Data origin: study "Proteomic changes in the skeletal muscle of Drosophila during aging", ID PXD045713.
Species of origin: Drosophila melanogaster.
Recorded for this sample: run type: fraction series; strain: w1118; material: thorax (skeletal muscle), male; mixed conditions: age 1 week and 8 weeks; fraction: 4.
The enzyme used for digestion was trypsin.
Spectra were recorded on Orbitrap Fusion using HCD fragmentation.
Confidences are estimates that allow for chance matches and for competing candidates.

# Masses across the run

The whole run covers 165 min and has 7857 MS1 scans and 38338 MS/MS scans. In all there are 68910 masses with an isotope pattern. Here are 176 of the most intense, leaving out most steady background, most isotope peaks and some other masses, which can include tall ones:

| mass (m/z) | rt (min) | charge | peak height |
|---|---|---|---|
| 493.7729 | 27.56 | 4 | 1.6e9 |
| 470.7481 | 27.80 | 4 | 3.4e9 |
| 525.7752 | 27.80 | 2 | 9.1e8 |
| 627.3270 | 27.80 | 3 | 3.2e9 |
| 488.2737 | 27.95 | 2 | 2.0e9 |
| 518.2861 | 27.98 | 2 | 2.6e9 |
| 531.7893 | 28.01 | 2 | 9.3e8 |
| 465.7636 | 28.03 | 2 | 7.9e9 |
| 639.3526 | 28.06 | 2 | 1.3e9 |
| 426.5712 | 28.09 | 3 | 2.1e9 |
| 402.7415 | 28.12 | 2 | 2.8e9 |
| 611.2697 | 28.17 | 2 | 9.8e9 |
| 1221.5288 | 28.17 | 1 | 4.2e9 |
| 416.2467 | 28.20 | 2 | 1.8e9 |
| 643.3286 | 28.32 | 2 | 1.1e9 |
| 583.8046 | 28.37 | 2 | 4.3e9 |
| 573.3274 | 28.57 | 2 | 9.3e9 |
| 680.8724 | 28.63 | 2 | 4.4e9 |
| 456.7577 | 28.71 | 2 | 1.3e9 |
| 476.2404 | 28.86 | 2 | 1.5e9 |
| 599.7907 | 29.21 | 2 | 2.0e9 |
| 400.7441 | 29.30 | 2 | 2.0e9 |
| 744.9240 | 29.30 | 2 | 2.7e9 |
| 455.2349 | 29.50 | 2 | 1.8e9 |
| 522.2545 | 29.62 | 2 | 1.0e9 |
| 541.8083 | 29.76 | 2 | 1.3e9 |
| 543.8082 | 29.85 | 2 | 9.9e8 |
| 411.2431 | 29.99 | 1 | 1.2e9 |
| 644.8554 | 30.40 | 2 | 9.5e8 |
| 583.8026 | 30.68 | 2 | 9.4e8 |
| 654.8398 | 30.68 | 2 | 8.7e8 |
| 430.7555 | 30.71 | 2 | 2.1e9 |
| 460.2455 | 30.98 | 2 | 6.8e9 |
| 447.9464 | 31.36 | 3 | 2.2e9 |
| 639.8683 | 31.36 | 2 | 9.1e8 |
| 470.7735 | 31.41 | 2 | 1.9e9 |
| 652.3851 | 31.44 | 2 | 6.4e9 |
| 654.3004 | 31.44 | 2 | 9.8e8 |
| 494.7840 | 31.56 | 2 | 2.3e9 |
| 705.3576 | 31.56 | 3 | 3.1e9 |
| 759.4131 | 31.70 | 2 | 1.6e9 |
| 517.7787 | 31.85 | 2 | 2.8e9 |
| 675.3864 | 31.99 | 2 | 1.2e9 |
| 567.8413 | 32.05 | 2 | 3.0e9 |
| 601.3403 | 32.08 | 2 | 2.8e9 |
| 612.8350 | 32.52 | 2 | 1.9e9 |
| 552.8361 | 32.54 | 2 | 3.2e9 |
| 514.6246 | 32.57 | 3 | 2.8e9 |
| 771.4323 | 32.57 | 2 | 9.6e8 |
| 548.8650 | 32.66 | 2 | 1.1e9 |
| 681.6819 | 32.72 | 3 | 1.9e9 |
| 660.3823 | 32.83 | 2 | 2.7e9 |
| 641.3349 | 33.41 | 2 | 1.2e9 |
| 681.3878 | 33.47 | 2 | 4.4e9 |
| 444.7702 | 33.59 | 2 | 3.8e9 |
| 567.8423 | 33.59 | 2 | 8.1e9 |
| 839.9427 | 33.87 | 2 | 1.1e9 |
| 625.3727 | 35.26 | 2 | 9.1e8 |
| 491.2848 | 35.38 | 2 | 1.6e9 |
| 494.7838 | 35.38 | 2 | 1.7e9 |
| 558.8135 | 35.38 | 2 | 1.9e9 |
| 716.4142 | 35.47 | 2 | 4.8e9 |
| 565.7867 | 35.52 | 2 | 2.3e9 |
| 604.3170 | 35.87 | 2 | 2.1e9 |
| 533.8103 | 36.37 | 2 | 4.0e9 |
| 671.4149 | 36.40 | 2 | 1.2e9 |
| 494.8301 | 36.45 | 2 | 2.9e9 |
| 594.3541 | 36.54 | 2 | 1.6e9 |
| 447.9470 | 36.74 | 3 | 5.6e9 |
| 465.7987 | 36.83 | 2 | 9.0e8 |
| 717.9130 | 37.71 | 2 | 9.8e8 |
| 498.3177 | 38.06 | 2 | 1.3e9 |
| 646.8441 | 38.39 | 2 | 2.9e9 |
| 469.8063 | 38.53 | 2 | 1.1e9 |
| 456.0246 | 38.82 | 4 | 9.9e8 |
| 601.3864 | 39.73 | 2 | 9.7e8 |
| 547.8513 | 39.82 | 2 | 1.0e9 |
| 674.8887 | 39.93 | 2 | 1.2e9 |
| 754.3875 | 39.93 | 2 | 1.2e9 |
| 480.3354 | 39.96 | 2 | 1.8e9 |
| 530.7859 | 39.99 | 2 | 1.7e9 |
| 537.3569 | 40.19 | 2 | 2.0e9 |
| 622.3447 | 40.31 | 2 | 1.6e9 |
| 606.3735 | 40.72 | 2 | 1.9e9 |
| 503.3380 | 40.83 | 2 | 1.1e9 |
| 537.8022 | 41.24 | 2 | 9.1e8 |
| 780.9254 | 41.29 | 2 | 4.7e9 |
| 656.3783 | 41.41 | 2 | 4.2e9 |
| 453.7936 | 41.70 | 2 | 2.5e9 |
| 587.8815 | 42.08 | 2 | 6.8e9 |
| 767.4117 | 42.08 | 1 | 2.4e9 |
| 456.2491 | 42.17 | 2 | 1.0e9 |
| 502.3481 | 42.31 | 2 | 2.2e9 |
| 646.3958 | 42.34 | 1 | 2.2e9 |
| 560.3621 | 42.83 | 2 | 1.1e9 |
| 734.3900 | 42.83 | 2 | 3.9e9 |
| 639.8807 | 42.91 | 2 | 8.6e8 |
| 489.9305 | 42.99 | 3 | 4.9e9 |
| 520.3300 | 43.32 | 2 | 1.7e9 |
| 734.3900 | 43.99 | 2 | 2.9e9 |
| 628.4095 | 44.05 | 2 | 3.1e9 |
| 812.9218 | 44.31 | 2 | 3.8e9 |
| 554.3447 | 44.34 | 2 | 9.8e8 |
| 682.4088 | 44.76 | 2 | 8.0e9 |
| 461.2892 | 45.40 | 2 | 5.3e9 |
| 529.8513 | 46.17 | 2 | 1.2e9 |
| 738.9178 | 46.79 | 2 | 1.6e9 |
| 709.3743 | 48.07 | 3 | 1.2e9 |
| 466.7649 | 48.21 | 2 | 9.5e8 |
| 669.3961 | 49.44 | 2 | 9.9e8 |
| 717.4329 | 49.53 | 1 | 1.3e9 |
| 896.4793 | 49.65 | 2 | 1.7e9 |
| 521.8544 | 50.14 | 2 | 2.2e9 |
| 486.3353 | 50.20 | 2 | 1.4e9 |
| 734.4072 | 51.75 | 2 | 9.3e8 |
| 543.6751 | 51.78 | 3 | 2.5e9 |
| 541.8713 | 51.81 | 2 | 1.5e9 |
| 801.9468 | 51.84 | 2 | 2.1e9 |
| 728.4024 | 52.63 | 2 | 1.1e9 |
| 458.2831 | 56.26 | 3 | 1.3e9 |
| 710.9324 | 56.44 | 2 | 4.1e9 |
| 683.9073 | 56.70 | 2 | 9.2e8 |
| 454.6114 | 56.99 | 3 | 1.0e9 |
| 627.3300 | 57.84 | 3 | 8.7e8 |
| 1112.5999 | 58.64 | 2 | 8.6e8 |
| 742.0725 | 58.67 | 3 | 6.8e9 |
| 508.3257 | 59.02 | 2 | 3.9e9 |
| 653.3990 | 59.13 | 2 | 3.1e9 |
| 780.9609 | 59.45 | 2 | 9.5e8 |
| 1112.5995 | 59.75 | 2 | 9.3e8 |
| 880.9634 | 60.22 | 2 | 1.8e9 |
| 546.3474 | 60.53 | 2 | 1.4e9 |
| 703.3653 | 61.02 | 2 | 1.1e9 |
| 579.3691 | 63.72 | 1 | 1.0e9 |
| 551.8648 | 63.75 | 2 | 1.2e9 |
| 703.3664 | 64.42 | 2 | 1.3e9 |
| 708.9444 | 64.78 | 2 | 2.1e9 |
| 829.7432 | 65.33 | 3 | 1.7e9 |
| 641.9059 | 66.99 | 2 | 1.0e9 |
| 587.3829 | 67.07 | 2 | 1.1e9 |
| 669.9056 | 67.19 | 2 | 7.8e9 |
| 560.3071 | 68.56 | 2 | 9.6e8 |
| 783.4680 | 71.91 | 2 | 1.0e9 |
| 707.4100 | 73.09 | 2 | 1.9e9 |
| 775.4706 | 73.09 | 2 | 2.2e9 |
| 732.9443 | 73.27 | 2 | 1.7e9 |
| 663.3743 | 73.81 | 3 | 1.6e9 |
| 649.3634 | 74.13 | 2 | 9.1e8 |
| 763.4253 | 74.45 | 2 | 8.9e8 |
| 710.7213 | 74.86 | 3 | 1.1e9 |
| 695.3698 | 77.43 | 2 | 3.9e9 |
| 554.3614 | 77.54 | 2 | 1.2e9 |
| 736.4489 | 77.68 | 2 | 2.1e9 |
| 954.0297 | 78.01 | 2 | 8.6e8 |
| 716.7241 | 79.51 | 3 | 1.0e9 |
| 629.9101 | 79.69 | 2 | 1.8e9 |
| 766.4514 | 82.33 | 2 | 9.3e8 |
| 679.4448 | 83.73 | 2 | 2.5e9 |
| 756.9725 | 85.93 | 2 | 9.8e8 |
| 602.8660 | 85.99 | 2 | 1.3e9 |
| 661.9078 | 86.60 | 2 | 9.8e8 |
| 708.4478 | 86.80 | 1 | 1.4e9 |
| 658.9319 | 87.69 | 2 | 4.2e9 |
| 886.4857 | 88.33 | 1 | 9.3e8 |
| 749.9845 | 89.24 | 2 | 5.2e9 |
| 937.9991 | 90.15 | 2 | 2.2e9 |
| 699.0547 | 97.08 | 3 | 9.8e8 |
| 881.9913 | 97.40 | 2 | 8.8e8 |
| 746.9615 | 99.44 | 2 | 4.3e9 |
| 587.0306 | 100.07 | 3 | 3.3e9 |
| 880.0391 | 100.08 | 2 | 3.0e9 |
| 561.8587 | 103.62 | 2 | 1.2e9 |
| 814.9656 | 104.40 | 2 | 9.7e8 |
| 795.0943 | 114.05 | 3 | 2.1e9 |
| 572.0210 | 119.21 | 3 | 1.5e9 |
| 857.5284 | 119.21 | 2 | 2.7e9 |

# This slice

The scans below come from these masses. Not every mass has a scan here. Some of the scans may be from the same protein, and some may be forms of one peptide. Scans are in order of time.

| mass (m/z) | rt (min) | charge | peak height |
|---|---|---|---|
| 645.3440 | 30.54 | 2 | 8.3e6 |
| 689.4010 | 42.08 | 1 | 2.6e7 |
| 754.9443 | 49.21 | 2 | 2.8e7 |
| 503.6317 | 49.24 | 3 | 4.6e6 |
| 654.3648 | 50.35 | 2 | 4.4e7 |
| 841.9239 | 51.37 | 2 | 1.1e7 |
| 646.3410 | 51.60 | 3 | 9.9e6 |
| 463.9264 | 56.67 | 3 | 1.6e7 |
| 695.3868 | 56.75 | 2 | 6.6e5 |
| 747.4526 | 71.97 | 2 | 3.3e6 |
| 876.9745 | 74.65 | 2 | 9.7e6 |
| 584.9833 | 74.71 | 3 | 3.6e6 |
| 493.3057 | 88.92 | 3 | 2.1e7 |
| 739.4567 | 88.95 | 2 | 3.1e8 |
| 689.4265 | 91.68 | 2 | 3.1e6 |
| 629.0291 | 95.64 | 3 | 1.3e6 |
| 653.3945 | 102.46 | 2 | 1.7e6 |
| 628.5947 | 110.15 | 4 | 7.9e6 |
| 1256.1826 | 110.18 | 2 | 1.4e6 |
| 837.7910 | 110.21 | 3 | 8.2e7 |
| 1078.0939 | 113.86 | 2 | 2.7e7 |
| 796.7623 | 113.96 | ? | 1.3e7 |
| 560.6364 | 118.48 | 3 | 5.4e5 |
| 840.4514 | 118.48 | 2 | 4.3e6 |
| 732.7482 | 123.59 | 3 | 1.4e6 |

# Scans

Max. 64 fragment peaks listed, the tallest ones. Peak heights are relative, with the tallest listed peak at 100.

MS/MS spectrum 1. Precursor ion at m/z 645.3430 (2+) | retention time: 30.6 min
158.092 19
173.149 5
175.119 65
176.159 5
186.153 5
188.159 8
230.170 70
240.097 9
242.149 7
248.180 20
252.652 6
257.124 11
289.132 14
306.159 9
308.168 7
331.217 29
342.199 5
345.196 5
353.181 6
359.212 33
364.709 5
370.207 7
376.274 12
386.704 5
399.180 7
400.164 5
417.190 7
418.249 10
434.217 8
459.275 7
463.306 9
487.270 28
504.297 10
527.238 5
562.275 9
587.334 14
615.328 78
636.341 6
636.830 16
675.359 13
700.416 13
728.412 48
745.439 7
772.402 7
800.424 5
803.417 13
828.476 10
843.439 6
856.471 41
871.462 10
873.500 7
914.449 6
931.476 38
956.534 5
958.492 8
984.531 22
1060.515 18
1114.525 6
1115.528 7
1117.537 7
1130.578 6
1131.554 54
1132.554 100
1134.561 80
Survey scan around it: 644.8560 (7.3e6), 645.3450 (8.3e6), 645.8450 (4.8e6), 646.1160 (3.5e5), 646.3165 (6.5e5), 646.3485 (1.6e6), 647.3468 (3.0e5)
Possible sequences:
#1 [+229.1629]-EQQLQQMR (very high)
Protein: Golgin-84 (Golgin84, Q8SZ63)
Assignments: 158.092 [y1-NH3]; 175.119 [y1]; 230.170 [cleaved tag]; 242.149 [internal QL]; 257.124 [internal QQ]; 289.132 [y2-NH3]; 306.159 [y2]; 331.217 [a1]; 359.212 [b1]; 370.207 [internal QQL]; 417.190 [y3-NH3]; 434.217 [y3]; 459.275 [a2]; 487.270 [b2]; 562.275 [y4]; 587.334 [a3]; 615.328 [b3]; 636.341 [p-H2O^2]; 636.830 [p-NH3^2]; 675.359 [y5]; 700.416 [a4]; 728.412 [b4]; 803.417 [y6]; 828.476 [a5]; 856.471 [b5]; 914.449 [y7-NH3]; 931.476 [y7]; 956.534 [a6]; 984.531 [b6]
Probably mixed in: [+229.1629]-TSPEQAASIR, charge 2, m/z 644.86; its peaks: 418.249 [b2]; 772.402 [b5]; 843.439 [b6]; 871.462 [y8]; 958.492 [y9]

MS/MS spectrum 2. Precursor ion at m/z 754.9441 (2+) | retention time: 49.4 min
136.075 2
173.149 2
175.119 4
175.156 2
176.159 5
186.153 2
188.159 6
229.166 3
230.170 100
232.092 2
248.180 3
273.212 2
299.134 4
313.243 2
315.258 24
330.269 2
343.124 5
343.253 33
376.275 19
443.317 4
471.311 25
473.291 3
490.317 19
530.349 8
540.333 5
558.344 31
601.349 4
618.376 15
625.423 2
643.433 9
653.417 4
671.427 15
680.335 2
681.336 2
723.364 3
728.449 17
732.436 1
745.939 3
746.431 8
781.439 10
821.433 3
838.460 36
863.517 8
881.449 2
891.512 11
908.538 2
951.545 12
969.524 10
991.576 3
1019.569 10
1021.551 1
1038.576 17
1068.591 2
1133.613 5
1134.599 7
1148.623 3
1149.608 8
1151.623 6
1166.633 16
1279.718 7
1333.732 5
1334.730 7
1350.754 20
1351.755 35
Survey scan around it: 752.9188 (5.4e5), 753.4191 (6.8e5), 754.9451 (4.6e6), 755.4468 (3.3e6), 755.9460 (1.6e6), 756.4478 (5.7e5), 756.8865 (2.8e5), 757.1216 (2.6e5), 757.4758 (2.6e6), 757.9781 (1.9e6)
Possible sequences:
#1 [+229.1629]-IQSIGYQNK[+229.1629] (very high)
Protein: Charged multivesicular body protein 2b (CHMP2B, Q9VRJ5)
Assignments: 136.075 [immonium Y]; 230.170 [cleaved tag]; 315.258 [a1]; 343.253 [b1]; 376.275 [y1]; 443.317 [a2]; 471.311 [b2]; 473.291 [y2-NH3]; 490.317 [y2]; 530.349 [a3]; 540.333 [b3-H2O]; 558.344 [b3]; 601.349 [y3-NH3]; 618.376 [y3]; 643.433 [a4]; 653.417 [b4-H2O]; 671.427 [b4]; 728.449 [b5]; 745.939 [p-H2O^2]; 746.431 [p-NH3^2]; 781.439 [y4]; 821.433 [y5-NH3]; 838.460 [y5]; 863.517 [a6]; 891.512 [b6]; 951.545 [y6]; 991.576 [a7]; 1019.569 [b7]; 1021.551 [y7-NH3]; 1038.576 [y7]; 1133.613 [b8]; 1148.623 [y8-H2O]; 1149.608 [y8-NH3]; 1166.633 [y8]

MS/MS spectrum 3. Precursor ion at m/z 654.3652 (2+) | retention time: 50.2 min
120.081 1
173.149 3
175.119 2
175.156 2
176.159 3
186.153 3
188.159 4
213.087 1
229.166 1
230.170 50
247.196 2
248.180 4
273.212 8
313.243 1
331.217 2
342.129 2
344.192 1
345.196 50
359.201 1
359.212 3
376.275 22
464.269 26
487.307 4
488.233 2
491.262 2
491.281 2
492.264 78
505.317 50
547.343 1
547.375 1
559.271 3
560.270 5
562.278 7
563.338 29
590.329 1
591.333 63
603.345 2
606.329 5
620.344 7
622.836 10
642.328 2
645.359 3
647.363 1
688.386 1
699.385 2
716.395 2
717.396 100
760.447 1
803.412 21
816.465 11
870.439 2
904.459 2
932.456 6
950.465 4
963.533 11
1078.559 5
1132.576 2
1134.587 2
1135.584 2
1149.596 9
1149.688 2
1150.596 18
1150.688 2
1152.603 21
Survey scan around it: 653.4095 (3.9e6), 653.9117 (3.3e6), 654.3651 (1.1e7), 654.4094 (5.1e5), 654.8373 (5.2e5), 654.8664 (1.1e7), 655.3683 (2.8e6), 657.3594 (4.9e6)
Possible sequences:
#1 [+229.1629]-DFVPDEK[+229.1629] (very high)
Protein: Epoxide hydrolase (Jheh3, A0A023SGM0)
Assignments: 120.081 [immonium F]; 213.087 [internal PD]; 230.170 [cleaved tag]; 342.129 [internal PDE]; 345.196 [b1]; 359.201 [y4^2]; 376.275 [y1]; 464.269 [a2]; 487.307 [y2-H2O]; 492.264 [b2]; 505.317 [y2]; 563.338 [a3]; 591.333 [b3]; 620.344 [y3]; 645.359 [p-H2O^2]; 688.386 [b4]; 699.385 [y4-H2O]; 717.396 [y4]; 803.412 [b5]; 816.465 [y5]; 904.459 [a6]; 932.456 [b6]; 963.533 [y6]

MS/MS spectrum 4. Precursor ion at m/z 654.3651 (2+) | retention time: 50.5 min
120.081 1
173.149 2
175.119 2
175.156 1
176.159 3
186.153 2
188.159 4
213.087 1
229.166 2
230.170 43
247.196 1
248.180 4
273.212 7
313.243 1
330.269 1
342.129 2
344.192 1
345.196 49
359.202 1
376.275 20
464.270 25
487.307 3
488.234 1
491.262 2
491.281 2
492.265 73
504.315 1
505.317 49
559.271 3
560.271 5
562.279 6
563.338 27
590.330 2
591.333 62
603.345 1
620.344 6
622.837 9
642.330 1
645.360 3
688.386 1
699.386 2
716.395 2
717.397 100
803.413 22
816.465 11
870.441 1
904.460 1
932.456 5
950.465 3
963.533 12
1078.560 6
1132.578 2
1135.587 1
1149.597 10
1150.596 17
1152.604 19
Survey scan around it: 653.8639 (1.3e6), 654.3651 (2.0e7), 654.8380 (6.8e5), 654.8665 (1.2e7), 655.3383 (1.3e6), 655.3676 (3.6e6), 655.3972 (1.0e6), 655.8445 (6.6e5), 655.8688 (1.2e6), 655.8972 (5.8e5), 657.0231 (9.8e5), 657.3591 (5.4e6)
The same precursor as scan 3 and at about the same time. Recurring here: that scan's b6, y1, y2, y3, y4, y4^2, y5 and y6.
Possible sequences:
#1 [+229.1629]-DFVPDEK[+229.1629] (very high)
Protein: Epoxide hydrolase (Jheh3, A0A023SGM0)
Assignments: 120.081 [immonium F]; 213.087 [internal PD]; 230.170 [cleaved tag]; 342.129 [internal PDE]; 345.196 [b1]; 359.202 [y4^2]; 376.275 [y1]; 464.270 [a2]; 487.307 [y2-H2O]; 492.265 [b2]; 505.317 [y2]; 563.338 [a3]; 591.333 [b3]; 620.344 [y3]; 645.360 [p-H2O^2]; 688.386 [b4]; 699.386 [y4-H2O]; 717.397 [y4]; 803.413 [b5]; 816.465 [y5]; 904.460 [a6]; 932.456 [b6]; 963.533 [y6]

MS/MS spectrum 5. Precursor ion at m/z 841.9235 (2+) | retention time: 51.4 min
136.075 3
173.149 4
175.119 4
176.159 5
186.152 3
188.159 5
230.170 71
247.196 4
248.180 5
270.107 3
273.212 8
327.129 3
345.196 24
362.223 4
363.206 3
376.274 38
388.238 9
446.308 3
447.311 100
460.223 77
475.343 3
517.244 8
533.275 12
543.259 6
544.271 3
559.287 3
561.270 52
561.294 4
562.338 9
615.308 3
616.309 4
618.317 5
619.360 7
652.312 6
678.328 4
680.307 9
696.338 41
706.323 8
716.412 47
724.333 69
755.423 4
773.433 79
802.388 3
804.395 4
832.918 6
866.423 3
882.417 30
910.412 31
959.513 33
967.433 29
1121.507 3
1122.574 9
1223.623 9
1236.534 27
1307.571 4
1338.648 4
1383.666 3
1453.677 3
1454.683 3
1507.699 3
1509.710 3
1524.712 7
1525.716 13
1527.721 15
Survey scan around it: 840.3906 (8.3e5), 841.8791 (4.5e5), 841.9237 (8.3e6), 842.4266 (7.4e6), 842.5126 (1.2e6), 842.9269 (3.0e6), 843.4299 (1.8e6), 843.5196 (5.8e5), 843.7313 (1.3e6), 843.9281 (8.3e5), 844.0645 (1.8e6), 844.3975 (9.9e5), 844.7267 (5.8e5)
Possible sequences:
#1 [+229.1629]-DDTYWGPGDAK[+229.1629] (very high)
Protein: Epoxide hydrolase (Jheh3, A0A023SGM0)
Assignments: 136.075 [immonium Y]; 230.170 [cleaved tag]; 270.107 [internal PGD]; 327.129 [internal GPGD]; 345.196 [b1]; 376.274 [y1]; 447.311 [y2]; 460.223 [b2]; 533.275 [a3]; 543.259 [b3-H2O]; 561.270 [b3]; 562.338 [y3]; 619.360 [y4]; 696.338 [a4]; 706.323 [b4-H2O]; 716.412 [y5]; 724.333 [b4]; 755.423 [y6-H2O]; 773.433 [y6]; 832.918 [p-H2O^2]; 882.417 [a5]; 910.412 [b5]; 959.513 [y7]; 967.433 [b6]; 1121.507 [b8]; 1122.574 [y8]; 1223.623 [y9]; 1236.534 [b9]; 1307.571 [b10]; 1338.648 [y10]

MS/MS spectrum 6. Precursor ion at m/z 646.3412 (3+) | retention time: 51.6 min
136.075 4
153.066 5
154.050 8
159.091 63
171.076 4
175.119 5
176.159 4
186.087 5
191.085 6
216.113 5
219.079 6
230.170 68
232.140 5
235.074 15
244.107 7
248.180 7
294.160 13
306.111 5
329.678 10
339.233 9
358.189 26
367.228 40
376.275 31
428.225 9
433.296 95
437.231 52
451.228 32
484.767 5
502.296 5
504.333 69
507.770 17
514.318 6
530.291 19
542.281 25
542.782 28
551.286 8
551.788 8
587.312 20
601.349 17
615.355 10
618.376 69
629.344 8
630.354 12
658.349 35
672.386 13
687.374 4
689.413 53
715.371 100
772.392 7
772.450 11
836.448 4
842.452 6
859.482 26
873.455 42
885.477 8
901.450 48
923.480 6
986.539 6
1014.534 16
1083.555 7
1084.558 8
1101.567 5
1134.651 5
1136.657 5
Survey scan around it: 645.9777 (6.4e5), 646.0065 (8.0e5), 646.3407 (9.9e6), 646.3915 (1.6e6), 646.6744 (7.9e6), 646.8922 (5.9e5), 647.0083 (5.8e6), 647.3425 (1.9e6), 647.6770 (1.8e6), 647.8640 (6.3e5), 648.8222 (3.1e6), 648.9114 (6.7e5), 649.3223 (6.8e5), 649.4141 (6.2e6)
Possible sequences:
#1 [+229.1629]-HYGAGWLSM[+15.9949]ANAGK[+229.1629] (very high)
Protein: Peptidyl-prolyl cis-trans isomerase (Dmel\CG2852, Q9W227)
Assignments: 136.075 [immonium Y]; 159.091 [immonium W]; 186.087 [internal AN]; 191.085 [internal M[+15.9949]A-CO]; 216.113 [internal GW-CO]; 219.079 [internal M[+15.9949]A]; 230.170 [cleaved tag]; 235.074 [internal SM[+15.9949]]; 244.107 [internal GW]; 294.160 [b3^2]; 306.111 [internal SM[+15.9949]A]; 329.678 [b4^2]; 339.233 [a1]; 358.189 [b5^2]; 367.228 [b1]; 376.275 [y1]; 428.225 [internal AGWL]; 433.296 [y2]; 451.228 [b6^2]; 502.296 [a2]; 504.333 [y3]; 507.770 [b7^2]; 530.291 [b2]; 542.281 [b8-H2O^2]; 542.782 [b8-H2O^2 iso1]; 551.286 [b8^2]; 551.788 [b8^2 iso1]; 587.312 [b3]; 601.349 [y4-NH3]; 618.376 [y4]; 630.354 [a4]; 658.349 [b4]; 672.386 [y5-NH3]; 687.374 [a5]; 689.413 [y5]; 715.371 [b5]; 772.450 [y6-CH4SO]; 836.448 [y6]; 859.482 [y7-CH4SO]; 873.455 [a6]; 901.450 [b6]; 923.480 [y7]; 986.539 [a7]; 1014.534 [b7]; 1083.555 [b8-H2O]; 1084.558 [b8-H2O iso1]; 1101.567 [b8]

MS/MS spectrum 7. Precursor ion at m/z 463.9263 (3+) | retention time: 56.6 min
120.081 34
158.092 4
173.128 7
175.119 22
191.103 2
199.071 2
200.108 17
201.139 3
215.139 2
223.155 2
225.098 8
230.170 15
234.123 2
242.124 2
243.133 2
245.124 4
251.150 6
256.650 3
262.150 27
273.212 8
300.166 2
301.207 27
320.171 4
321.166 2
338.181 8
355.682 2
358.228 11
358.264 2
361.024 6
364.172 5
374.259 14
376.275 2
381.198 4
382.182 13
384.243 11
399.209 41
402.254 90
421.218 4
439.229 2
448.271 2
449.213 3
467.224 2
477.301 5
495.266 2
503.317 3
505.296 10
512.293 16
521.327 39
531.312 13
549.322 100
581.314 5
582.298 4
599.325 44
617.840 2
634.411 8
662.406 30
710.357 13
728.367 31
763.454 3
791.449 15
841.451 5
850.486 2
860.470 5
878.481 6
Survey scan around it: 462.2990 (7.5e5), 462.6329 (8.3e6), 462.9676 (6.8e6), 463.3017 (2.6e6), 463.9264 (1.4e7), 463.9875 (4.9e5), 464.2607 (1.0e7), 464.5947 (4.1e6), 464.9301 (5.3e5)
Possible sequences:
#1 [+229.1629]-ATFLESLHSR (very high)
Protein: LD23292p (Mcr, Q9VLT3)
Assignments: 120.081 [immonium F]; 158.092 [y1-NH3]; 175.119 [y1]; 191.103 [y3-H2O^2]; 200.108 [y3^2]; 215.139 [internal LE-CO]; 223.155 [internal LH-CO]; 225.098 [internal HS]; 230.170 [cleaved tag]; 243.133 [internal LE]; 245.124 [y2-NH3]; 251.150 [internal LH]; 256.650 [y4^2]; 262.150 [y2]; 273.212 [a1]; 300.166 [y5^2]; 301.207 [b1]; 320.171 [internal SLH-H2O]; 338.181 [internal SLH]; 355.682 [y6-H2O^2]; 374.259 [a2]; 381.198 [y3-H2O]; 382.182 [y3-NH3]; 384.243 [b2-H2O]; 399.209 [y3]; 402.254 [b2]; 467.224 [internal ESLH]; 495.266 [y4-NH3]; 512.293 [y4]; 521.327 [a3]; 531.312 [b3-H2O]; 549.322 [b3]; 581.314 [y5-H2O]; 582.298 [y5-NH3]; 599.325 [y5]; 634.411 [a4]; 662.406 [b4]; 710.357 [y6-H2O]; 728.367 [y6]; 763.454 [a5]; 791.449 [b5]; 841.451 [y7]; 850.486 [a6]; 860.470 [b6-H2O]; 878.481 [b6]

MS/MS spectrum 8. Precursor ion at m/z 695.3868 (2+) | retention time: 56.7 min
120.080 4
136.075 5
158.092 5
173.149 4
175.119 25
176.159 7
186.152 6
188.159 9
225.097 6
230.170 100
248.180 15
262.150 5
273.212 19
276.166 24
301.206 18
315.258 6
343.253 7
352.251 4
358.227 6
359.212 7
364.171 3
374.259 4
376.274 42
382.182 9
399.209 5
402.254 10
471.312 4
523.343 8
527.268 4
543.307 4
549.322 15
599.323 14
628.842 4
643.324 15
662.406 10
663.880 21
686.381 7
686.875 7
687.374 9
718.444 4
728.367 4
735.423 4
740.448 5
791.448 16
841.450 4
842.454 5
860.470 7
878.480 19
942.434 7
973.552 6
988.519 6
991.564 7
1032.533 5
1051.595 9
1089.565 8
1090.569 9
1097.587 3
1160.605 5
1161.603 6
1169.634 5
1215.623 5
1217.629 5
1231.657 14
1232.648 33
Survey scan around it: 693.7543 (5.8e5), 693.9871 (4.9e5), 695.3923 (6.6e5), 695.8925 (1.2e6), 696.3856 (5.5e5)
Same neutral mass as scan 7, in a different charge state and at about the same time. The peaks in common include scan 7's b5, b6, y1, y2, y3, y5, y6 and y7.
Possible sequences:
#1 [+229.1629]-ATFLESLHSR (very high)
Protein: LD23292p (Mcr, Q9VLT3)
Assignments: 120.080 [immonium F]; 158.092 [y1-NH3]; 175.119 [y1]; 230.170 [cleaved tag]; 262.150 [y2]; 273.212 [a1]; 301.206 [b1]; 374.259 [a2]; 382.182 [y3-NH3]; 399.209 [y3]; 402.254 [b2]; 549.322 [b3]; 599.323 [y5]; 662.406 [b4]; 686.381 [p-H2O^2]; 686.875 [p-NH3^2]; 687.374 [p-NH3^2 iso1]; 728.367 [y6]; 791.448 [b5]; 841.450 [y7]; 842.454 [y7 iso1]; 860.470 [b6-H2O]; 878.480 [b6]; 973.552 [b7-H2O]; 988.519 [y8]; 991.564 [b7]; 1089.565 [y9]; 1090.569 [y9 iso1]

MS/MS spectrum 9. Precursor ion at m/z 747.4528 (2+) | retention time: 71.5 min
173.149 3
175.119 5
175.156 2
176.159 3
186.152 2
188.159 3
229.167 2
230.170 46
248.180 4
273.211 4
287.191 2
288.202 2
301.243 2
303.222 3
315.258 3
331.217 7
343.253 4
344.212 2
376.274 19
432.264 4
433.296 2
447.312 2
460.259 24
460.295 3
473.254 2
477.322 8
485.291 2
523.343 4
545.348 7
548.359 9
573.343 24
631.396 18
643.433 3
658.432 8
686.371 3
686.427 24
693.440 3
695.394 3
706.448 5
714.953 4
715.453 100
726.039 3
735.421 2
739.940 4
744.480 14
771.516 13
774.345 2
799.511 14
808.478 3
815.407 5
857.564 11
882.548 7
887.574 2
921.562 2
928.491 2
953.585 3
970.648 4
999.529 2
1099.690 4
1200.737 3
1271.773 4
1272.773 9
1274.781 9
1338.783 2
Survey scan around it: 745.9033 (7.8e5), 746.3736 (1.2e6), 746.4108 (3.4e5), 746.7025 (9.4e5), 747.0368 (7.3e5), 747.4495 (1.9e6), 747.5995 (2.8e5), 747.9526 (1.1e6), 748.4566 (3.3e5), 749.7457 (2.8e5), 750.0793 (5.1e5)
Possible sequences:
#1 [+229.1629]-TEIIIM[+15.9949]ATK[+229.1629] (very high)
Protein: Small ribosomal subunit protein uS3 (RpS3, Q06559)
Assignments: 230.170 [cleaved tag]; 303.222 [a1]; 331.217 [b1]; 376.274 [y1]; 432.264 [a2]; 460.259 [b2]; 460.295 [y2-NH3]; 477.322 [y2]; 545.348 [a3]; 548.359 [y3]; 573.343 [b3]; 631.396 [y4-CH4SO]; 658.432 [a4]; 686.427 [b4]; 695.394 [y4]; 715.453 [p-CH4SO^2]; 744.480 [y5-CH4SO]; 771.516 [a5]; 799.511 [b5]; 808.478 [y5]; 857.564 [y6-CH4SO]; 882.548 [b6-CH4SO]; 921.562 [y6]; 953.585 [b7-CH4SO]; 970.648 [y7-CH4SO]; 1099.690 [y8-CH4SO]

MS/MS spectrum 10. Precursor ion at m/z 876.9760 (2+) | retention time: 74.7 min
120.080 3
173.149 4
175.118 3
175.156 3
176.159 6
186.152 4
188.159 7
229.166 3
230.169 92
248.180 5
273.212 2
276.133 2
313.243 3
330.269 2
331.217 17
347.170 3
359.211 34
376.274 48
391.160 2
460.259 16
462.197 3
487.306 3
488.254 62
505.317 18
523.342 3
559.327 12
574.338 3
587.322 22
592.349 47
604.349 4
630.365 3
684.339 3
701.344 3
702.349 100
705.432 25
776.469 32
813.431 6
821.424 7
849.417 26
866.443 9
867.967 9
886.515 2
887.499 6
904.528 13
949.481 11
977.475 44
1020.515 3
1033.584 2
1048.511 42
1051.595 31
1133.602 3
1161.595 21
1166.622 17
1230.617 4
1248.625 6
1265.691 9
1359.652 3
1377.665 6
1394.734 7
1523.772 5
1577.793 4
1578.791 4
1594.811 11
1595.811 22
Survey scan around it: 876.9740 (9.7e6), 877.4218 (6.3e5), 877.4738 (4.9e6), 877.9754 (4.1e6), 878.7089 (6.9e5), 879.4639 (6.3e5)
Possible sequences:
#1 [+229.1629]-EEVDFQALSEK[+229.1629] (very high)
Protein: Suppressor of fused homolog (Su(fu), Q9VG38)
Assignments: 120.080 [immonium F]; 230.169 [cleaved tag]; 276.133 [internal FQ]; 331.217 [a1]; 347.170 [internal FQA]; 359.211 [b1]; 376.274 [y1]; 391.160 [internal DFQ]; 460.259 [a2]; 462.197 [internal DFQA]; 487.306 [y2-H2O]; 488.254 [b2]; 505.317 [y2]; 559.327 [a3]; 574.338 [y3-H2O]; 587.322 [b3]; 592.349 [y3]; 684.339 [b4-H2O]; 702.349 [b4]; 705.432 [y4]; 776.469 [y5]; 821.424 [a5]; 849.417 [b5]; 867.967 [p-H2O^2]; 886.515 [y6-H2O]; 887.499 [y6-NH3]; 904.528 [y6]; 949.481 [a6]; 977.475 [b6]; 1020.515 [a7]; 1033.584 [y7-H2O]; 1048.511 [b7]; 1051.595 [y7]; 1133.602 [a8]; 1161.595 [b8]; 1166.622 [y8]; 1230.617 [b9-H2O]; 1248.625 [b9]; 1265.691 [y9]; 1359.652 [b10-H2O]; 1377.665 [b10]; 1394.734 [y10]

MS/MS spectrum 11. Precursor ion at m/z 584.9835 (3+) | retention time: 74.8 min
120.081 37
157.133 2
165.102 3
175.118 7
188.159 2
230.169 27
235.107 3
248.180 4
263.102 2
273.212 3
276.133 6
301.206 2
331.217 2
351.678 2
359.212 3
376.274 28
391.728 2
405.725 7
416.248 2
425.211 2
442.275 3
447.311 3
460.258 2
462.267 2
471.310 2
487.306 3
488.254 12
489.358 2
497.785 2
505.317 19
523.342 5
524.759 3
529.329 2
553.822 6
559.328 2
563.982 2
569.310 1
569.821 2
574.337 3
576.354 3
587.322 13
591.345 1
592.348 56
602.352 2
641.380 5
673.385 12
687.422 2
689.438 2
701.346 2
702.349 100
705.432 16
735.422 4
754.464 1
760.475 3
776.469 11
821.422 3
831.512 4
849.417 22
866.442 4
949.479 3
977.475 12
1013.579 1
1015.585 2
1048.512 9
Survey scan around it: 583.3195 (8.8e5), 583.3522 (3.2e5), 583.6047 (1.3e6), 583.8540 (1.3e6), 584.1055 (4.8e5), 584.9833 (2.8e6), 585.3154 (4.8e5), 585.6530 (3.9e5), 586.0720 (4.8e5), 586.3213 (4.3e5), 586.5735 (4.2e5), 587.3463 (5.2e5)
The same neutral mass as scan 10, at another charge and at about the same time. The peaks in common include scan 10's b5, b6, b7, y1, y2, y3, y4 and y5.
Possible sequences:
#1 [+229.1629]-EEVDFQALSEK[+229.1629] (very high)
Protein: Suppressor of fused homolog (Su(fu), Q9VG38)
Assignments: 120.081 [immonium F]; 230.169 [cleaved tag]; 235.107 [internal DF-CO]; 263.102 [internal DF]; 276.133 [internal FQ]; 331.217 [a1]; 359.212 [b1]; 376.274 [y1]; 460.258 [a2]; 487.306 [y2-H2O]; 488.254 [b2]; 505.317 [y2]; 559.328 [a3]; 569.310 [b3-H2O]; 574.337 [y3-H2O]; 587.322 [b3]; 592.348 [y3]; 687.422 [y4-H2O]; 702.349 [b4]; 705.432 [y4]; 776.469 [y5]; 821.422 [a5]; 849.417 [b5]; 949.479 [a6]; 977.475 [b6]; 1048.512 [b7]

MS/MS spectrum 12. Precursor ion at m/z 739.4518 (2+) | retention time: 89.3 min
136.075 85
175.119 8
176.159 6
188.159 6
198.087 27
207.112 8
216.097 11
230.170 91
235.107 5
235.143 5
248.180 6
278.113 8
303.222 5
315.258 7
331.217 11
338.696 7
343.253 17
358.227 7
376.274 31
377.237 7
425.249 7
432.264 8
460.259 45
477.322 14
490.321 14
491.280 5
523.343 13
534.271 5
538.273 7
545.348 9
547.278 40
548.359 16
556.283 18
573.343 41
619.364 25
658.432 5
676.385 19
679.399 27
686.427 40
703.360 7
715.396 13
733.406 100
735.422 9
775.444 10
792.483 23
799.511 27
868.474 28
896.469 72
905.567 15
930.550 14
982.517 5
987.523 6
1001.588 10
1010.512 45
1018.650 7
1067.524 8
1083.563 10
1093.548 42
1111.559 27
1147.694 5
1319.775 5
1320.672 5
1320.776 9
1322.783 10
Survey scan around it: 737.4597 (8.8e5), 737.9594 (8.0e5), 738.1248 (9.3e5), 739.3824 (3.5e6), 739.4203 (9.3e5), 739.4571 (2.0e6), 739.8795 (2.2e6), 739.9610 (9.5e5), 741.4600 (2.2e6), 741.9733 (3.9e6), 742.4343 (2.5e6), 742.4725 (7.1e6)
Relative to scan 9, this peptide measures about 16.00 Da lighter. The peaks in common include scan 9's b1, b2, b3, b4, b5, y1, y2 and y3. Moved by the same mass: that scan's y4 to 679.399, y5 to 792.483, y6 to 905.567.
Possible sequences:
#1 [+229.1629]-TEIIIMATK[+229.1629] (very high)
Protein: Small ribosomal subunit protein uS3 (RpS3, Q06559)
Assignments: 230.170 [cleaved tag]; 303.222 [a1]; 331.217 [b1]; 376.274 [y1]; 432.264 [a2]; 460.259 [b2]; 477.322 [y2]; 545.348 [a3]; 548.359 [y3]; 573.343 [b3]; 658.432 [a4]; 679.399 [y4]; 686.427 [b4]; 792.483 [y5]; 799.511 [b5]; 905.567 [y6]; 930.550 [b6]; 1001.588 [b7]; 1018.650 [y7]; 1147.694 [y8]

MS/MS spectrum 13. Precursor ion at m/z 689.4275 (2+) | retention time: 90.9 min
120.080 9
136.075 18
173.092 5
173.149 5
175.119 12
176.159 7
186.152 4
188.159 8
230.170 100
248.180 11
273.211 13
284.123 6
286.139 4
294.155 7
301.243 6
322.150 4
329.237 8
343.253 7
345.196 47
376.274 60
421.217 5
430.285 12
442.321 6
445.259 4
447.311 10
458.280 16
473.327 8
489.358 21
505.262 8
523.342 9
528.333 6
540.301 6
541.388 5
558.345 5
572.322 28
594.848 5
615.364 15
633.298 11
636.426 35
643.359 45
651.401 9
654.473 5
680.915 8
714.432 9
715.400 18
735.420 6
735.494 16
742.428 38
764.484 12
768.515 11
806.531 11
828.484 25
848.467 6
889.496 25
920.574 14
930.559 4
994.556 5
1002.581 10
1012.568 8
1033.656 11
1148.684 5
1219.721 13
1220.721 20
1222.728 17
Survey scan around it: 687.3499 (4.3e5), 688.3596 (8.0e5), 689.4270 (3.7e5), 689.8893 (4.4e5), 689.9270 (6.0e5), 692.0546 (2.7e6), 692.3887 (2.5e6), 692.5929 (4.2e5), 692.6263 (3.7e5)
Possible sequences:
#1 [+229.1629]-DINAVFLK[+229.1629] (very high)
Protein: LD45906p (temp, Q9W501)
Assignments: 120.080 [immonium F]; 230.170 [cleaved tag]; 345.196 [b1]; 376.274 [y1]; 430.285 [a2]; 458.280 [b2]; 489.358 [y2]; 572.322 [b3]; 615.364 [a4]; 636.426 [y3]; 643.359 [b4]; 680.915 [p-NH3^2]; 714.432 [a5]; 735.494 [y4]; 742.428 [b5]; 806.531 [y5]; 889.496 [b6]; 920.574 [y6]; 1002.581 [b7]; 1033.656 [y7]

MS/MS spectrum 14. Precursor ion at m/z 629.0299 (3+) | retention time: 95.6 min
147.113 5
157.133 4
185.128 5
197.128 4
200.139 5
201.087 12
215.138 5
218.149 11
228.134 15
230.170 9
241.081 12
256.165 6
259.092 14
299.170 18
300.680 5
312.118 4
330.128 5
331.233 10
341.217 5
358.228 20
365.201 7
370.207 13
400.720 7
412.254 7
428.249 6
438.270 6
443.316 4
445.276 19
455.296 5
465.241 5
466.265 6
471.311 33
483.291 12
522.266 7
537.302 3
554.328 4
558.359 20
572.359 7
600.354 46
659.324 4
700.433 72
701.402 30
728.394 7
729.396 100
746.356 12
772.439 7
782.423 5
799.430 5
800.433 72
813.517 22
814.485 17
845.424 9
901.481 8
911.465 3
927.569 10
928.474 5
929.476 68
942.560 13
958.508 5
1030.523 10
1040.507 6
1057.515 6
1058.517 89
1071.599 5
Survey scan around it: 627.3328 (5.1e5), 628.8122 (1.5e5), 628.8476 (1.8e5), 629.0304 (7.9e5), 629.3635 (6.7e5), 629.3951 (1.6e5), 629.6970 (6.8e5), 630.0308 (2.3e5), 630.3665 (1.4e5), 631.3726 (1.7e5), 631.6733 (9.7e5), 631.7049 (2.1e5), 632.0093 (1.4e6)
Possible sequences:
#1 [+229.1629]-IQTELLLVSHYSPR (high)
Protein: LD23292p (Mcr, Q9VLT3)
Assignments: 230.170 [cleaved tag]; 443.316 [a2]; 471.311 [b2]; 522.266 [y4]; 572.359 [b3]; 659.324 [y5]; 701.402 [b4]; 746.356 [y6]; 814.485 [b5]; 845.424 [y7]; 927.569 [b6]; 958.508 [y8]; 1071.599 [y9]

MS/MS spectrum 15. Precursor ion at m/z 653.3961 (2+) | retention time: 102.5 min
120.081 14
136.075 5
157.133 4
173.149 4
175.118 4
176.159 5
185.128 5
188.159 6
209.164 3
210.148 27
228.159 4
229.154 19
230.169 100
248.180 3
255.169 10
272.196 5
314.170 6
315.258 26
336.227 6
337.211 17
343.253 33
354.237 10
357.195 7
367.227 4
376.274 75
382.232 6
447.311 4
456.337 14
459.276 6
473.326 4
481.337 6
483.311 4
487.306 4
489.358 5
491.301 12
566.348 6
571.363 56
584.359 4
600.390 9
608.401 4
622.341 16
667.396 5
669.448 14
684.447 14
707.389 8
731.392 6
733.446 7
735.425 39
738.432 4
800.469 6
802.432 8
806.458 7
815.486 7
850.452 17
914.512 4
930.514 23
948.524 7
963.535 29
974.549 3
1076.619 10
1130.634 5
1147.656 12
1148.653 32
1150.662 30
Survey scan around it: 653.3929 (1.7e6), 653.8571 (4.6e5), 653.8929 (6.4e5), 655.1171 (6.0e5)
Possible sequences:
#1 [+229.1629]-ILDLMDK[+229.1629] (very high)
Protein: ATP-dependent RNA helicase me31b (me31B, P23128)
Assignments: 230.169 [cleaved tag]; 315.258 [a1]; 343.253 [b1]; 376.274 [y1]; 456.337 [b2]; 491.301 [y2]; 571.363 [b3]; 622.341 [y3]; 684.447 [b4]; 735.425 [y4]; 815.486 [b5]; 850.452 [y5]; 930.514 [b6]; 963.535 [y6]

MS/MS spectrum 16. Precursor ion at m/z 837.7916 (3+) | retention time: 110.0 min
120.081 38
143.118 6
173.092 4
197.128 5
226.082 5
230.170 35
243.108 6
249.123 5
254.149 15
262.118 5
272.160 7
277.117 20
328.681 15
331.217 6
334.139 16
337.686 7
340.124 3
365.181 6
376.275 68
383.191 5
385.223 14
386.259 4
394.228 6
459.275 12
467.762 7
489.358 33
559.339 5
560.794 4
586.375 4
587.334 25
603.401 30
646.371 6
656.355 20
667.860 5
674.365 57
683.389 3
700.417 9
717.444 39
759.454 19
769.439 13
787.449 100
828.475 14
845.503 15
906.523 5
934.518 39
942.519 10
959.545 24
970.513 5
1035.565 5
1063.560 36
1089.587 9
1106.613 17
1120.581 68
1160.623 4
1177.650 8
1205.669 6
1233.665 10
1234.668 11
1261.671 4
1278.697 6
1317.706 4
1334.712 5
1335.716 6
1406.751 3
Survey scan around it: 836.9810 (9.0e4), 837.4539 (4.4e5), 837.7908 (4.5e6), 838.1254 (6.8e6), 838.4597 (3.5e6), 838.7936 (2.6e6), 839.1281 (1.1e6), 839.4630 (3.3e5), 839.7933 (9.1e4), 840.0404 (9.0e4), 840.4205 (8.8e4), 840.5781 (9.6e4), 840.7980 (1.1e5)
Possible sequences:
#1 [+229.1629]-TQQSIFEGITAFNQNNLK[+229.1629] (very high)
Protein: MIP21378p (D5AEL7)
Assignments: 120.081 [immonium F]; 173.092 [internal TA]; 230.170 [cleaved tag]; 243.108 [internal NQ]; 249.123 [internal FE-CO]; 254.149 [internal GIT-H2O]; 262.118 [internal FN]; 272.160 [internal GIT]; 277.117 [internal FE]; 331.217 [b1]; 334.139 [internal FEG]; 376.275 [y1]; 459.275 [b2]; 489.358 [y2]; 559.339 [a3]; 586.375 [y3-NH3]; 587.334 [b3]; 603.401 [y3]; 646.371 [a4]; 656.355 [b4-H2O]; 674.365 [b4]; 700.417 [y4-NH3]; 717.444 [y4]; 759.454 [a5]; 769.439 [b5-H2O]; 787.449 [b5]; 828.475 [y5-NH3]; 845.503 [y5]; 906.523 [a6]; 934.518 [b6]; 942.519 [y6-NH3]; 959.545 [y6]; 1035.565 [a7]; 1063.560 [b7]; 1089.587 [y7-NH3]; 1106.613 [y7]; 1120.581 [b8]; 1160.623 [y8-NH3]; 1177.650 [y8]; 1205.669 [a9]; 1233.665 [b9]; 1234.668 [b9 iso1]; 1261.671 [y9-NH3]; 1278.697 [y9]; 1334.712 [b10]; 1335.716 [b10 iso1]

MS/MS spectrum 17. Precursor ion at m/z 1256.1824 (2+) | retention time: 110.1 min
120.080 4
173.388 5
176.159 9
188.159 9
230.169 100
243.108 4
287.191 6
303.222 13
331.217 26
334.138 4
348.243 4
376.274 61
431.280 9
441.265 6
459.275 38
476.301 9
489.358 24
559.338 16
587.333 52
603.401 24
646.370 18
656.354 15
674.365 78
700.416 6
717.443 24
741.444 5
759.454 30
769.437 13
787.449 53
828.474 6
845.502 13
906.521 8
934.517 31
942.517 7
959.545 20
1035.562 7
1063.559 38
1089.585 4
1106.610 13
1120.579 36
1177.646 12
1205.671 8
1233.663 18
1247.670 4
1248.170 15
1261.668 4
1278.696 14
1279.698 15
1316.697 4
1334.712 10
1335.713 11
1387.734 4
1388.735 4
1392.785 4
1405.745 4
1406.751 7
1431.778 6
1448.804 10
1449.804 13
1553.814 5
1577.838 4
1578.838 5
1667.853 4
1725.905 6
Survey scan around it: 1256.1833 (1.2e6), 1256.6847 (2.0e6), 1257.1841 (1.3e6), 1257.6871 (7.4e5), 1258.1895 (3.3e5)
Same neutral mass as scan 16, in a different charge state and at about the same time. The peaks in common include scan 16's y2, y3, y4, y5, y6, y7, y8 and y9.
Possible sequences:
#1 [+229.1629]-TQQSIFEGITAFNQNNLK[+229.1629] (very high)
Protein: MIP21378p (D5AEL7)
Assignments: 120.080 [immonium F]; 230.169 [cleaved tag]; 243.108 [internal NQ]; 303.222 [a1]; 331.217 [b1]; 334.138 [internal FEG]; 376.274 [y1]; 431.280 [a2]; 441.265 [b2-H2O]; 459.275 [b2]; 489.358 [y2]; 559.338 [a3]; 587.333 [b3]; 603.401 [y3]; 646.370 [a4]; 656.354 [b4-H2O]; 674.365 [b4]; 700.416 [y4-NH3]; 717.443 [y4]; 759.454 [a5]; 769.437 [b5-H2O]; 787.449 [b5]; 828.474 [y5-NH3]; 845.502 [y5]; 906.521 [a6]; 934.517 [b6]; 942.517 [y6-NH3]; 959.545 [y6]; 1035.562 [a7]; 1063.559 [b7]; 1089.585 [y7-NH3]; 1106.610 [y7]; 1120.579 [b8]; 1177.646 [y8]; 1205.671 [a9]; 1233.663 [b9]; 1247.670 [p-NH3^2]; 1261.668 [y9-NH3]; 1278.696 [y9]; 1279.698 [y9 iso1]; 1316.697 [b10-H2O]; 1334.712 [b10]; 1335.713 [b10 iso1]; 1387.734 [b11-H2O]; 1388.735 [b11-H2O iso1]; 1405.745 [b11]; 1431.778 [y11-NH3]; 1448.804 [y11]; 1449.804 [y11 iso1]; 1577.838 [y12]; 1578.838 [y12 iso1]

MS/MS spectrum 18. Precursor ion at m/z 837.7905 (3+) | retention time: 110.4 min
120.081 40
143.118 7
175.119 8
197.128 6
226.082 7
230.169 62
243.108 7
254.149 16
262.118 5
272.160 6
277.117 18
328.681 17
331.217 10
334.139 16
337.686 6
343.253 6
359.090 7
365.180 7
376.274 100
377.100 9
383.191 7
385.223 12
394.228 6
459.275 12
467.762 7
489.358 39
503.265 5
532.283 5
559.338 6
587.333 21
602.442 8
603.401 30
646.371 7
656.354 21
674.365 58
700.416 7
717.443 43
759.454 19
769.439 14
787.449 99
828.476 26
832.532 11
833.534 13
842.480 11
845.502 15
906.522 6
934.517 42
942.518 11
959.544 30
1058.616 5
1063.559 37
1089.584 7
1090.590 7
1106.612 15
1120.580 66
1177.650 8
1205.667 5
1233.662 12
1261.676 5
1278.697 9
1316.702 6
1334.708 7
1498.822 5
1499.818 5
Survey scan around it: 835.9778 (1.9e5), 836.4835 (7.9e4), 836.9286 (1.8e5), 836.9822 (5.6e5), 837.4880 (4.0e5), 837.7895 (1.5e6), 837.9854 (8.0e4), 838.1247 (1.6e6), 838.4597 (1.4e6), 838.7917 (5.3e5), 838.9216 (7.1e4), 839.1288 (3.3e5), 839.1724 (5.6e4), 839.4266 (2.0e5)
Same neutral mass as scan 17, at another charge and at about the same time. The peaks in common include scan 17's y2, y3, y4, y5, y6, y7, y8 and y9.
Possible sequences:
#1 [+229.1629]-TQQSIFEGITAFNQNNLK[+229.1629] (very high)
Protein: MIP21378p (D5AEL7)
Assignments: 120.081 [immonium F]; 230.169 [cleaved tag]; 243.108 [internal NQ]; 254.149 [internal GIT-H2O]; 262.118 [internal FN]; 272.160 [internal GIT]; 277.117 [internal FE]; 331.217 [b1]; 334.139 [internal FEG]; 376.274 [y1]; 459.275 [b2]; 489.358 [y2]; 559.338 [a3]; 587.333 [b3]; 603.401 [y3]; 646.371 [a4]; 656.354 [b4-H2O]; 674.365 [b4]; 700.416 [y4-NH3]; 717.443 [y4]; 759.454 [a5]; 769.439 [b5-H2O]; 787.449 [b5]; 828.476 [y5-NH3]; 845.502 [y5]; 906.522 [a6]; 934.517 [b6]; 942.518 [y6-NH3]; 959.544 [y6]; 1063.559 [b7]; 1089.584 [y7-NH3]; 1090.590 [y7-NH3 iso1]; 1106.612 [y7]; 1120.580 [b8]; 1177.650 [y8]; 1205.667 [a9]; 1233.662 [b9]; 1261.676 [y9-NH3]; 1278.697 [y9]; 1316.702 [b10-H2O]; 1334.708 [b10]

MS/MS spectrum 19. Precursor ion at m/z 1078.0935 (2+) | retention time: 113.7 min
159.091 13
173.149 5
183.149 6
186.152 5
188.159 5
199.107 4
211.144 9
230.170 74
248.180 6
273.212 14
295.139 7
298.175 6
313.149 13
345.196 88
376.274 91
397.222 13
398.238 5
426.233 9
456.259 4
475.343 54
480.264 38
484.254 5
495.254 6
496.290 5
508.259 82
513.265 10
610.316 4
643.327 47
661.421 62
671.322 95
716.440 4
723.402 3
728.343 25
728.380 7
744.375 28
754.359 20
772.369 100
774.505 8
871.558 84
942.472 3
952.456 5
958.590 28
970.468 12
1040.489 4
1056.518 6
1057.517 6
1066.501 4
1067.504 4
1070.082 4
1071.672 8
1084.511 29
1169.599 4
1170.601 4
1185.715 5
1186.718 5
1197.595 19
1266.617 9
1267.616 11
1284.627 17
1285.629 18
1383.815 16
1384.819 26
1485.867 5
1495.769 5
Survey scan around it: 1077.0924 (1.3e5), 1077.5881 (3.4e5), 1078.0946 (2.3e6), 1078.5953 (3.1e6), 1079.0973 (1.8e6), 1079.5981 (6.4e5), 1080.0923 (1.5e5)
Possible sequences:
#1 [+229.1629]-DYYTPTNLSPLWVK[+229.1629] (very high)
Protein: Trehalase (Treh, Q9W2M2)
Assignments: 159.091 [immonium W]; 183.149 [internal PL-CO]; 199.107 [internal TP]; 211.144 [internal PL]; 230.170 [cleaved tag]; 295.139 [internal PTN-H2O]; 298.175 [internal LSP]; 313.149 [internal PTN]; 345.196 [b1]; 376.274 [y1]; 397.222 [internal PLW]; 426.233 [internal PTNL]; 475.343 [y2]; 480.264 [a2]; 484.254 [internal SPLW]; 496.290 [internal PLWV]; 508.259 [b2]; 513.265 [internal PTNLS]; 610.316 [internal PTNLSP]; 643.327 [a3]; 661.421 [y3]; 671.322 [b3]; 744.375 [a4]; 754.359 [b4-H2O]; 772.369 [b4]; 774.505 [y4]; 871.558 [y5]; 942.472 [a6]; 952.456 [b6-H2O]; 958.590 [y6]; 970.468 [b6]; 1056.518 [a7]; 1057.517 [a7 iso1]; 1066.501 [b7-H2O]; 1067.504 [b7-H2O iso1]; 1071.672 [y7]; 1084.511 [b7]; 1169.599 [a8]; 1170.601 [a8 iso1]; 1185.715 [y8]; 1186.718 [y8 iso1]; 1197.595 [b8]; 1266.617 [b9-H2O]; 1267.616 [b9-H2O iso1]; 1284.627 [b9]; 1285.629 [b9 iso1]; 1383.815 [y10]; 1384.819 [y10 iso1]

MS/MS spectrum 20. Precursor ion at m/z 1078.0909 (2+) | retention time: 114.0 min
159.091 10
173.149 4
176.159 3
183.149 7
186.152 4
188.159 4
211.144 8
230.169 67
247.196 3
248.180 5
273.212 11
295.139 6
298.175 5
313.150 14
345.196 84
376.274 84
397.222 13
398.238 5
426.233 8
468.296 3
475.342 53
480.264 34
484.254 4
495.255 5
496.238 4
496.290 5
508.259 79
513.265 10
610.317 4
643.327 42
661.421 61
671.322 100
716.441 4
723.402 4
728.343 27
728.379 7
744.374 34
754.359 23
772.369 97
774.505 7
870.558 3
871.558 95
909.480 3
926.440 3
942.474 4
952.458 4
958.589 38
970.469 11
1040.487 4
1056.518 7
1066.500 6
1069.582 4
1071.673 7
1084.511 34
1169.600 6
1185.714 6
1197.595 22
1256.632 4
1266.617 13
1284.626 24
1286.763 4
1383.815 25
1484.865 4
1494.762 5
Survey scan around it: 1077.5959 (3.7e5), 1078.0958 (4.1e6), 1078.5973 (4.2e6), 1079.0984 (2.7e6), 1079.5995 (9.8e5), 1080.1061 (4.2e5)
The same precursor as scan 19 and at about the same time. Recurring here: that scan's y2, y3, y4, y5, y6, y7, y8 and y10.
Possible sequences:
#1 [+229.1629]-DYYTPTNLSPLWVK[+229.1629] (very high)
Protein: Trehalase (Treh, Q9W2M2)
Assignments: 159.091 [immonium W]; 183.149 [internal PL-CO]; 211.144 [internal PL]; 230.169 [cleaved tag]; 295.139 [internal PTN-H2O]; 298.175 [internal LSP]; 313.150 [internal PTN]; 345.196 [b1]; 376.274 [y1]; 397.222 [internal PLW]; 426.233 [internal PTNL]; 475.342 [y2]; 480.264 [a2]; 484.254 [internal SPLW]; 496.290 [internal PLWV]; 508.259 [b2]; 513.265 [internal PTNLS]; 610.317 [internal PTNLSP]; 643.327 [a3]; 661.421 [y3]; 671.322 [b3]; 744.374 [a4]; 754.359 [b4-H2O]; 772.369 [b4]; 774.505 [y4]; 871.558 [y5]; 942.474 [a6]; 952.458 [b6-H2O]; 958.589 [y6]; 970.469 [b6]; 1056.518 [a7]; 1066.500 [b7-H2O]; 1069.582 [p-NH3^2]; 1071.673 [y7]; 1084.511 [b7]; 1169.600 [a8]; 1185.714 [y8]; 1197.595 [b8]; 1256.632 [a9]; 1266.617 [b9-H2O]; 1284.626 [b9]; 1286.763 [y9]; 1383.815 [y10]; 1484.865 [y11]; 1494.762 [b11]

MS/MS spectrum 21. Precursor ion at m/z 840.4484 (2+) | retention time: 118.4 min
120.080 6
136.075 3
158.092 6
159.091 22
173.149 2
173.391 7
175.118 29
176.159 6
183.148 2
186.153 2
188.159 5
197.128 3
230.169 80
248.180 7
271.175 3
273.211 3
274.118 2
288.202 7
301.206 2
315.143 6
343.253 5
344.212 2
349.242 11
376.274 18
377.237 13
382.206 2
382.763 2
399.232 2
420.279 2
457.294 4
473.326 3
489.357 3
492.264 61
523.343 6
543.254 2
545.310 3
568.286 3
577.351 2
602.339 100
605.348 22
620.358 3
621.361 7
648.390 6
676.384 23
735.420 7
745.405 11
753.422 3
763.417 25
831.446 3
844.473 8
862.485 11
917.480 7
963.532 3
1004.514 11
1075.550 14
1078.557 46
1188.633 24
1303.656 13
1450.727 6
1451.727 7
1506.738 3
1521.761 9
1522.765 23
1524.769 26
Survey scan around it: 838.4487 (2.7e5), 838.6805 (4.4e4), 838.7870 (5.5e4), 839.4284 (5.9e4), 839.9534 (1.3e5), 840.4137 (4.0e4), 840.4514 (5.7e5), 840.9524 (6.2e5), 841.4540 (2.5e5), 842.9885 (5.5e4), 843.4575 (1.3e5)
Possible sequences:
#1 [+229.1629]-FDLASVTDWQLR (very high)
Protein: Epoxide hydrolase (Jheh3, A0A023SGM0)
Assignments: 120.080 [immonium F]; 158.092 [y1-NH3]; 159.091 [immonium W]; 175.118 [y1]; 230.169 [cleaved tag]; 271.175 [y2-NH3]; 288.202 [y2]; 315.143 [internal WQ]; 349.242 [a1]; 377.237 [b1]; 399.232 [y3-NH3]; 492.264 [b2]; 543.254 [internal DWQL]; 577.351 [a3]; 602.339 [y4]; 605.348 [b3]; 648.390 [a4]; 676.384 [b4]; 735.420 [a5]; 745.405 [b5-H2O]; 763.417 [b5]; 831.446 [p-H2O^2]; 844.473 [b6-H2O]; 862.485 [b6]; 917.480 [y7]; 963.532 [b7]; 1004.514 [y8]; 1075.550 [y9]; 1078.557 [b8]; 1188.633 [y10]; 1303.656 [y11]

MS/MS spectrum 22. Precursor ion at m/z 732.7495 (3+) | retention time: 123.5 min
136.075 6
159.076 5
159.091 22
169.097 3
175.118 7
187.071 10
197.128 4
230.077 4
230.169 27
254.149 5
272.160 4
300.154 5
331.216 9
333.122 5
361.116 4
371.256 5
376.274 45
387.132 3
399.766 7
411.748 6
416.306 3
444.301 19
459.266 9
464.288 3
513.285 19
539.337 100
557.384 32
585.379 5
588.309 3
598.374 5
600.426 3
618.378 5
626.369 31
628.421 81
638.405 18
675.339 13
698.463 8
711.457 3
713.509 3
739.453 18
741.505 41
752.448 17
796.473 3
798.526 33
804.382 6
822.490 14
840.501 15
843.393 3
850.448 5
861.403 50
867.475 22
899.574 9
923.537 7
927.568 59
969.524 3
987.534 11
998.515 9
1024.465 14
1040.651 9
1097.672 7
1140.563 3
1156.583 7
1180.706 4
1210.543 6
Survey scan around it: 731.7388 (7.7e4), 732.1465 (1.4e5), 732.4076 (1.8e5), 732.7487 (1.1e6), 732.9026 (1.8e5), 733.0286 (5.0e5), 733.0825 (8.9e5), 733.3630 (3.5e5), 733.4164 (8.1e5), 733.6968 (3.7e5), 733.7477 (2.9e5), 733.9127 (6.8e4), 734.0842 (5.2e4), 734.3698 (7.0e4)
Possible sequences:
#1 [+229.1629]-TILAIGELGTMDNVYK[+229.1629] (very high)
Protein: deoxyribose-phosphate aldolase (Dera, Q7K209)
Assignments: 136.075 [immonium Y]; 159.076 [internal GT]; 187.071 [internal GE]; 230.077 [internal DN]; 230.169 [cleaved tag]; 254.149 [internal LGT-H2O]; 272.160 [internal LGT]; 300.154 [internal IGE]; 331.216 [b1]; 361.116 [internal MDN]; 376.274 [y1]; 416.306 [a2]; 444.301 [b2]; 539.337 [y2]; 557.384 [b3]; 600.426 [a4]; 628.421 [b4]; 638.405 [y3]; 713.509 [a5]; 741.505 [b5]; 752.448 [y4]; 798.526 [b6]; 850.448 [y5-NH3]; 867.475 [y5]; 899.574 [a7]; 927.568 [b7]; 998.515 [y6]; 1040.651 [b8]; 1097.672 [b9]; 1156.583 [y8]; 1180.706 [b10-H2O]

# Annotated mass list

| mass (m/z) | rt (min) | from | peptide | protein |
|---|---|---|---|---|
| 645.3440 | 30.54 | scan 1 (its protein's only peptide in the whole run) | [+229.1629]-EQQLQQMR | Golgin84 (rests on one peptide) |
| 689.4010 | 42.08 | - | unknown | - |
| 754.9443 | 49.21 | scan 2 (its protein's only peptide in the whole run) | [+229.1629]-IQSIGYQNK[+229.1629] | CHMP2B (rests on one peptide) |
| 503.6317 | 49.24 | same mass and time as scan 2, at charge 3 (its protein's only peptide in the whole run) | [+229.1629]-IQSIGYQNK[+229.1629] | CHMP2B (rests on one peptide) |
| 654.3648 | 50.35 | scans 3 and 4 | [+229.1629]-DFVPDEK[+229.1629] | Jheh3 |
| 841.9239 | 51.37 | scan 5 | [+229.1629]-DDTYWGPGDAK[+229.1629] | Jheh3 |
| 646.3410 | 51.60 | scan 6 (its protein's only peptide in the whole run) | [+229.1629]-HYGAGWLSM[+15.9949]ANAGK[+229.1629] | Peptidyl-prolyl cis-trans isomerase (Q9W227) (rests on one peptide) |
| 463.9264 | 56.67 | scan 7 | [+229.1629]-ATFLESLHSR | Mcr |
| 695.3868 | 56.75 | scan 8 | [+229.1629]-ATFLESLHSR | Mcr |
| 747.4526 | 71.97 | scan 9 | [+229.1629]-TEIIIM[+15.9949]ATK[+229.1629] | RpS3 |
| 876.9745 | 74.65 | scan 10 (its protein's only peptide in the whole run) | [+229.1629]-EEVDFQALSEK[+229.1629] | Su(fu) (rests on one peptide) |
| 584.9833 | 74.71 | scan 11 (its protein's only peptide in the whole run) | [+229.1629]-EEVDFQALSEK[+229.1629] | Su(fu) (rests on one peptide) |
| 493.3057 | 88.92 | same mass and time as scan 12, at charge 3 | [+229.1629]-TEIIIMATK[+229.1629] | RpS3 |
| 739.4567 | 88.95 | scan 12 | [+229.1629]-TEIIIMATK[+229.1629] | RpS3 |
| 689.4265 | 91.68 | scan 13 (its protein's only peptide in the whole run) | [+229.1629]-DINAVFLK[+229.1629] | temp (rests on one peptide) |
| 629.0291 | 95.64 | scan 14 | [+229.1629]-IQTELLLVSHYSPR | Mcr |
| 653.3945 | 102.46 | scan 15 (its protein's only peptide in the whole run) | [+229.1629]-ILDLMDK[+229.1629] | me31B (rests on one peptide) |
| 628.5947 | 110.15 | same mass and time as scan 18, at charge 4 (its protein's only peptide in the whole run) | [+229.1629]-TQQSIFEGITAFNQNNLK[+229.1629] | MIP21378p (D5AEL7) (rests on one peptide) |
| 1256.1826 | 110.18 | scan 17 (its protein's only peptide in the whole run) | [+229.1629]-TQQSIFEGITAFNQNNLK[+229.1629] | MIP21378p (D5AEL7) (rests on one peptide) |
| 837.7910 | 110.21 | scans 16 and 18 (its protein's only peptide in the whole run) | [+229.1629]-TQQSIFEGITAFNQNNLK[+229.1629] | MIP21378p (D5AEL7) (rests on one peptide) |
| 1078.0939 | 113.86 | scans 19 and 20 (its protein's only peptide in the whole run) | [+229.1629]-DYYTPTNLSPLWVK[+229.1629] | Treh (rests on one peptide) |
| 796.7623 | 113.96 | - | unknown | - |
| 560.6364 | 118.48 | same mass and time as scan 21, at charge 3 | [+229.1629]-FDLASVTDWQLR | Jheh3 |
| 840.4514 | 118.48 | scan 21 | [+229.1629]-FDLASVTDWQLR | Jheh3 |
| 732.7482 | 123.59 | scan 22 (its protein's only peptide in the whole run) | [+229.1629]-TILAIGELGTMDNVYK[+229.1629] | Dera (rests on one peptide) |

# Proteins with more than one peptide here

- Scans 3, 4, 5 and 21: 3 peptides of Epoxide hydrolase (Jheh3, A0A023SGM0). These scans cover residues 39-56 and 411-422 of its 468 residues.
- Scans 7, 8 and 14: 2 peptides of LD23292p (Mcr, Q9VLT3). These scans cover residues 119-128 and 650-663 of its 1760 residues.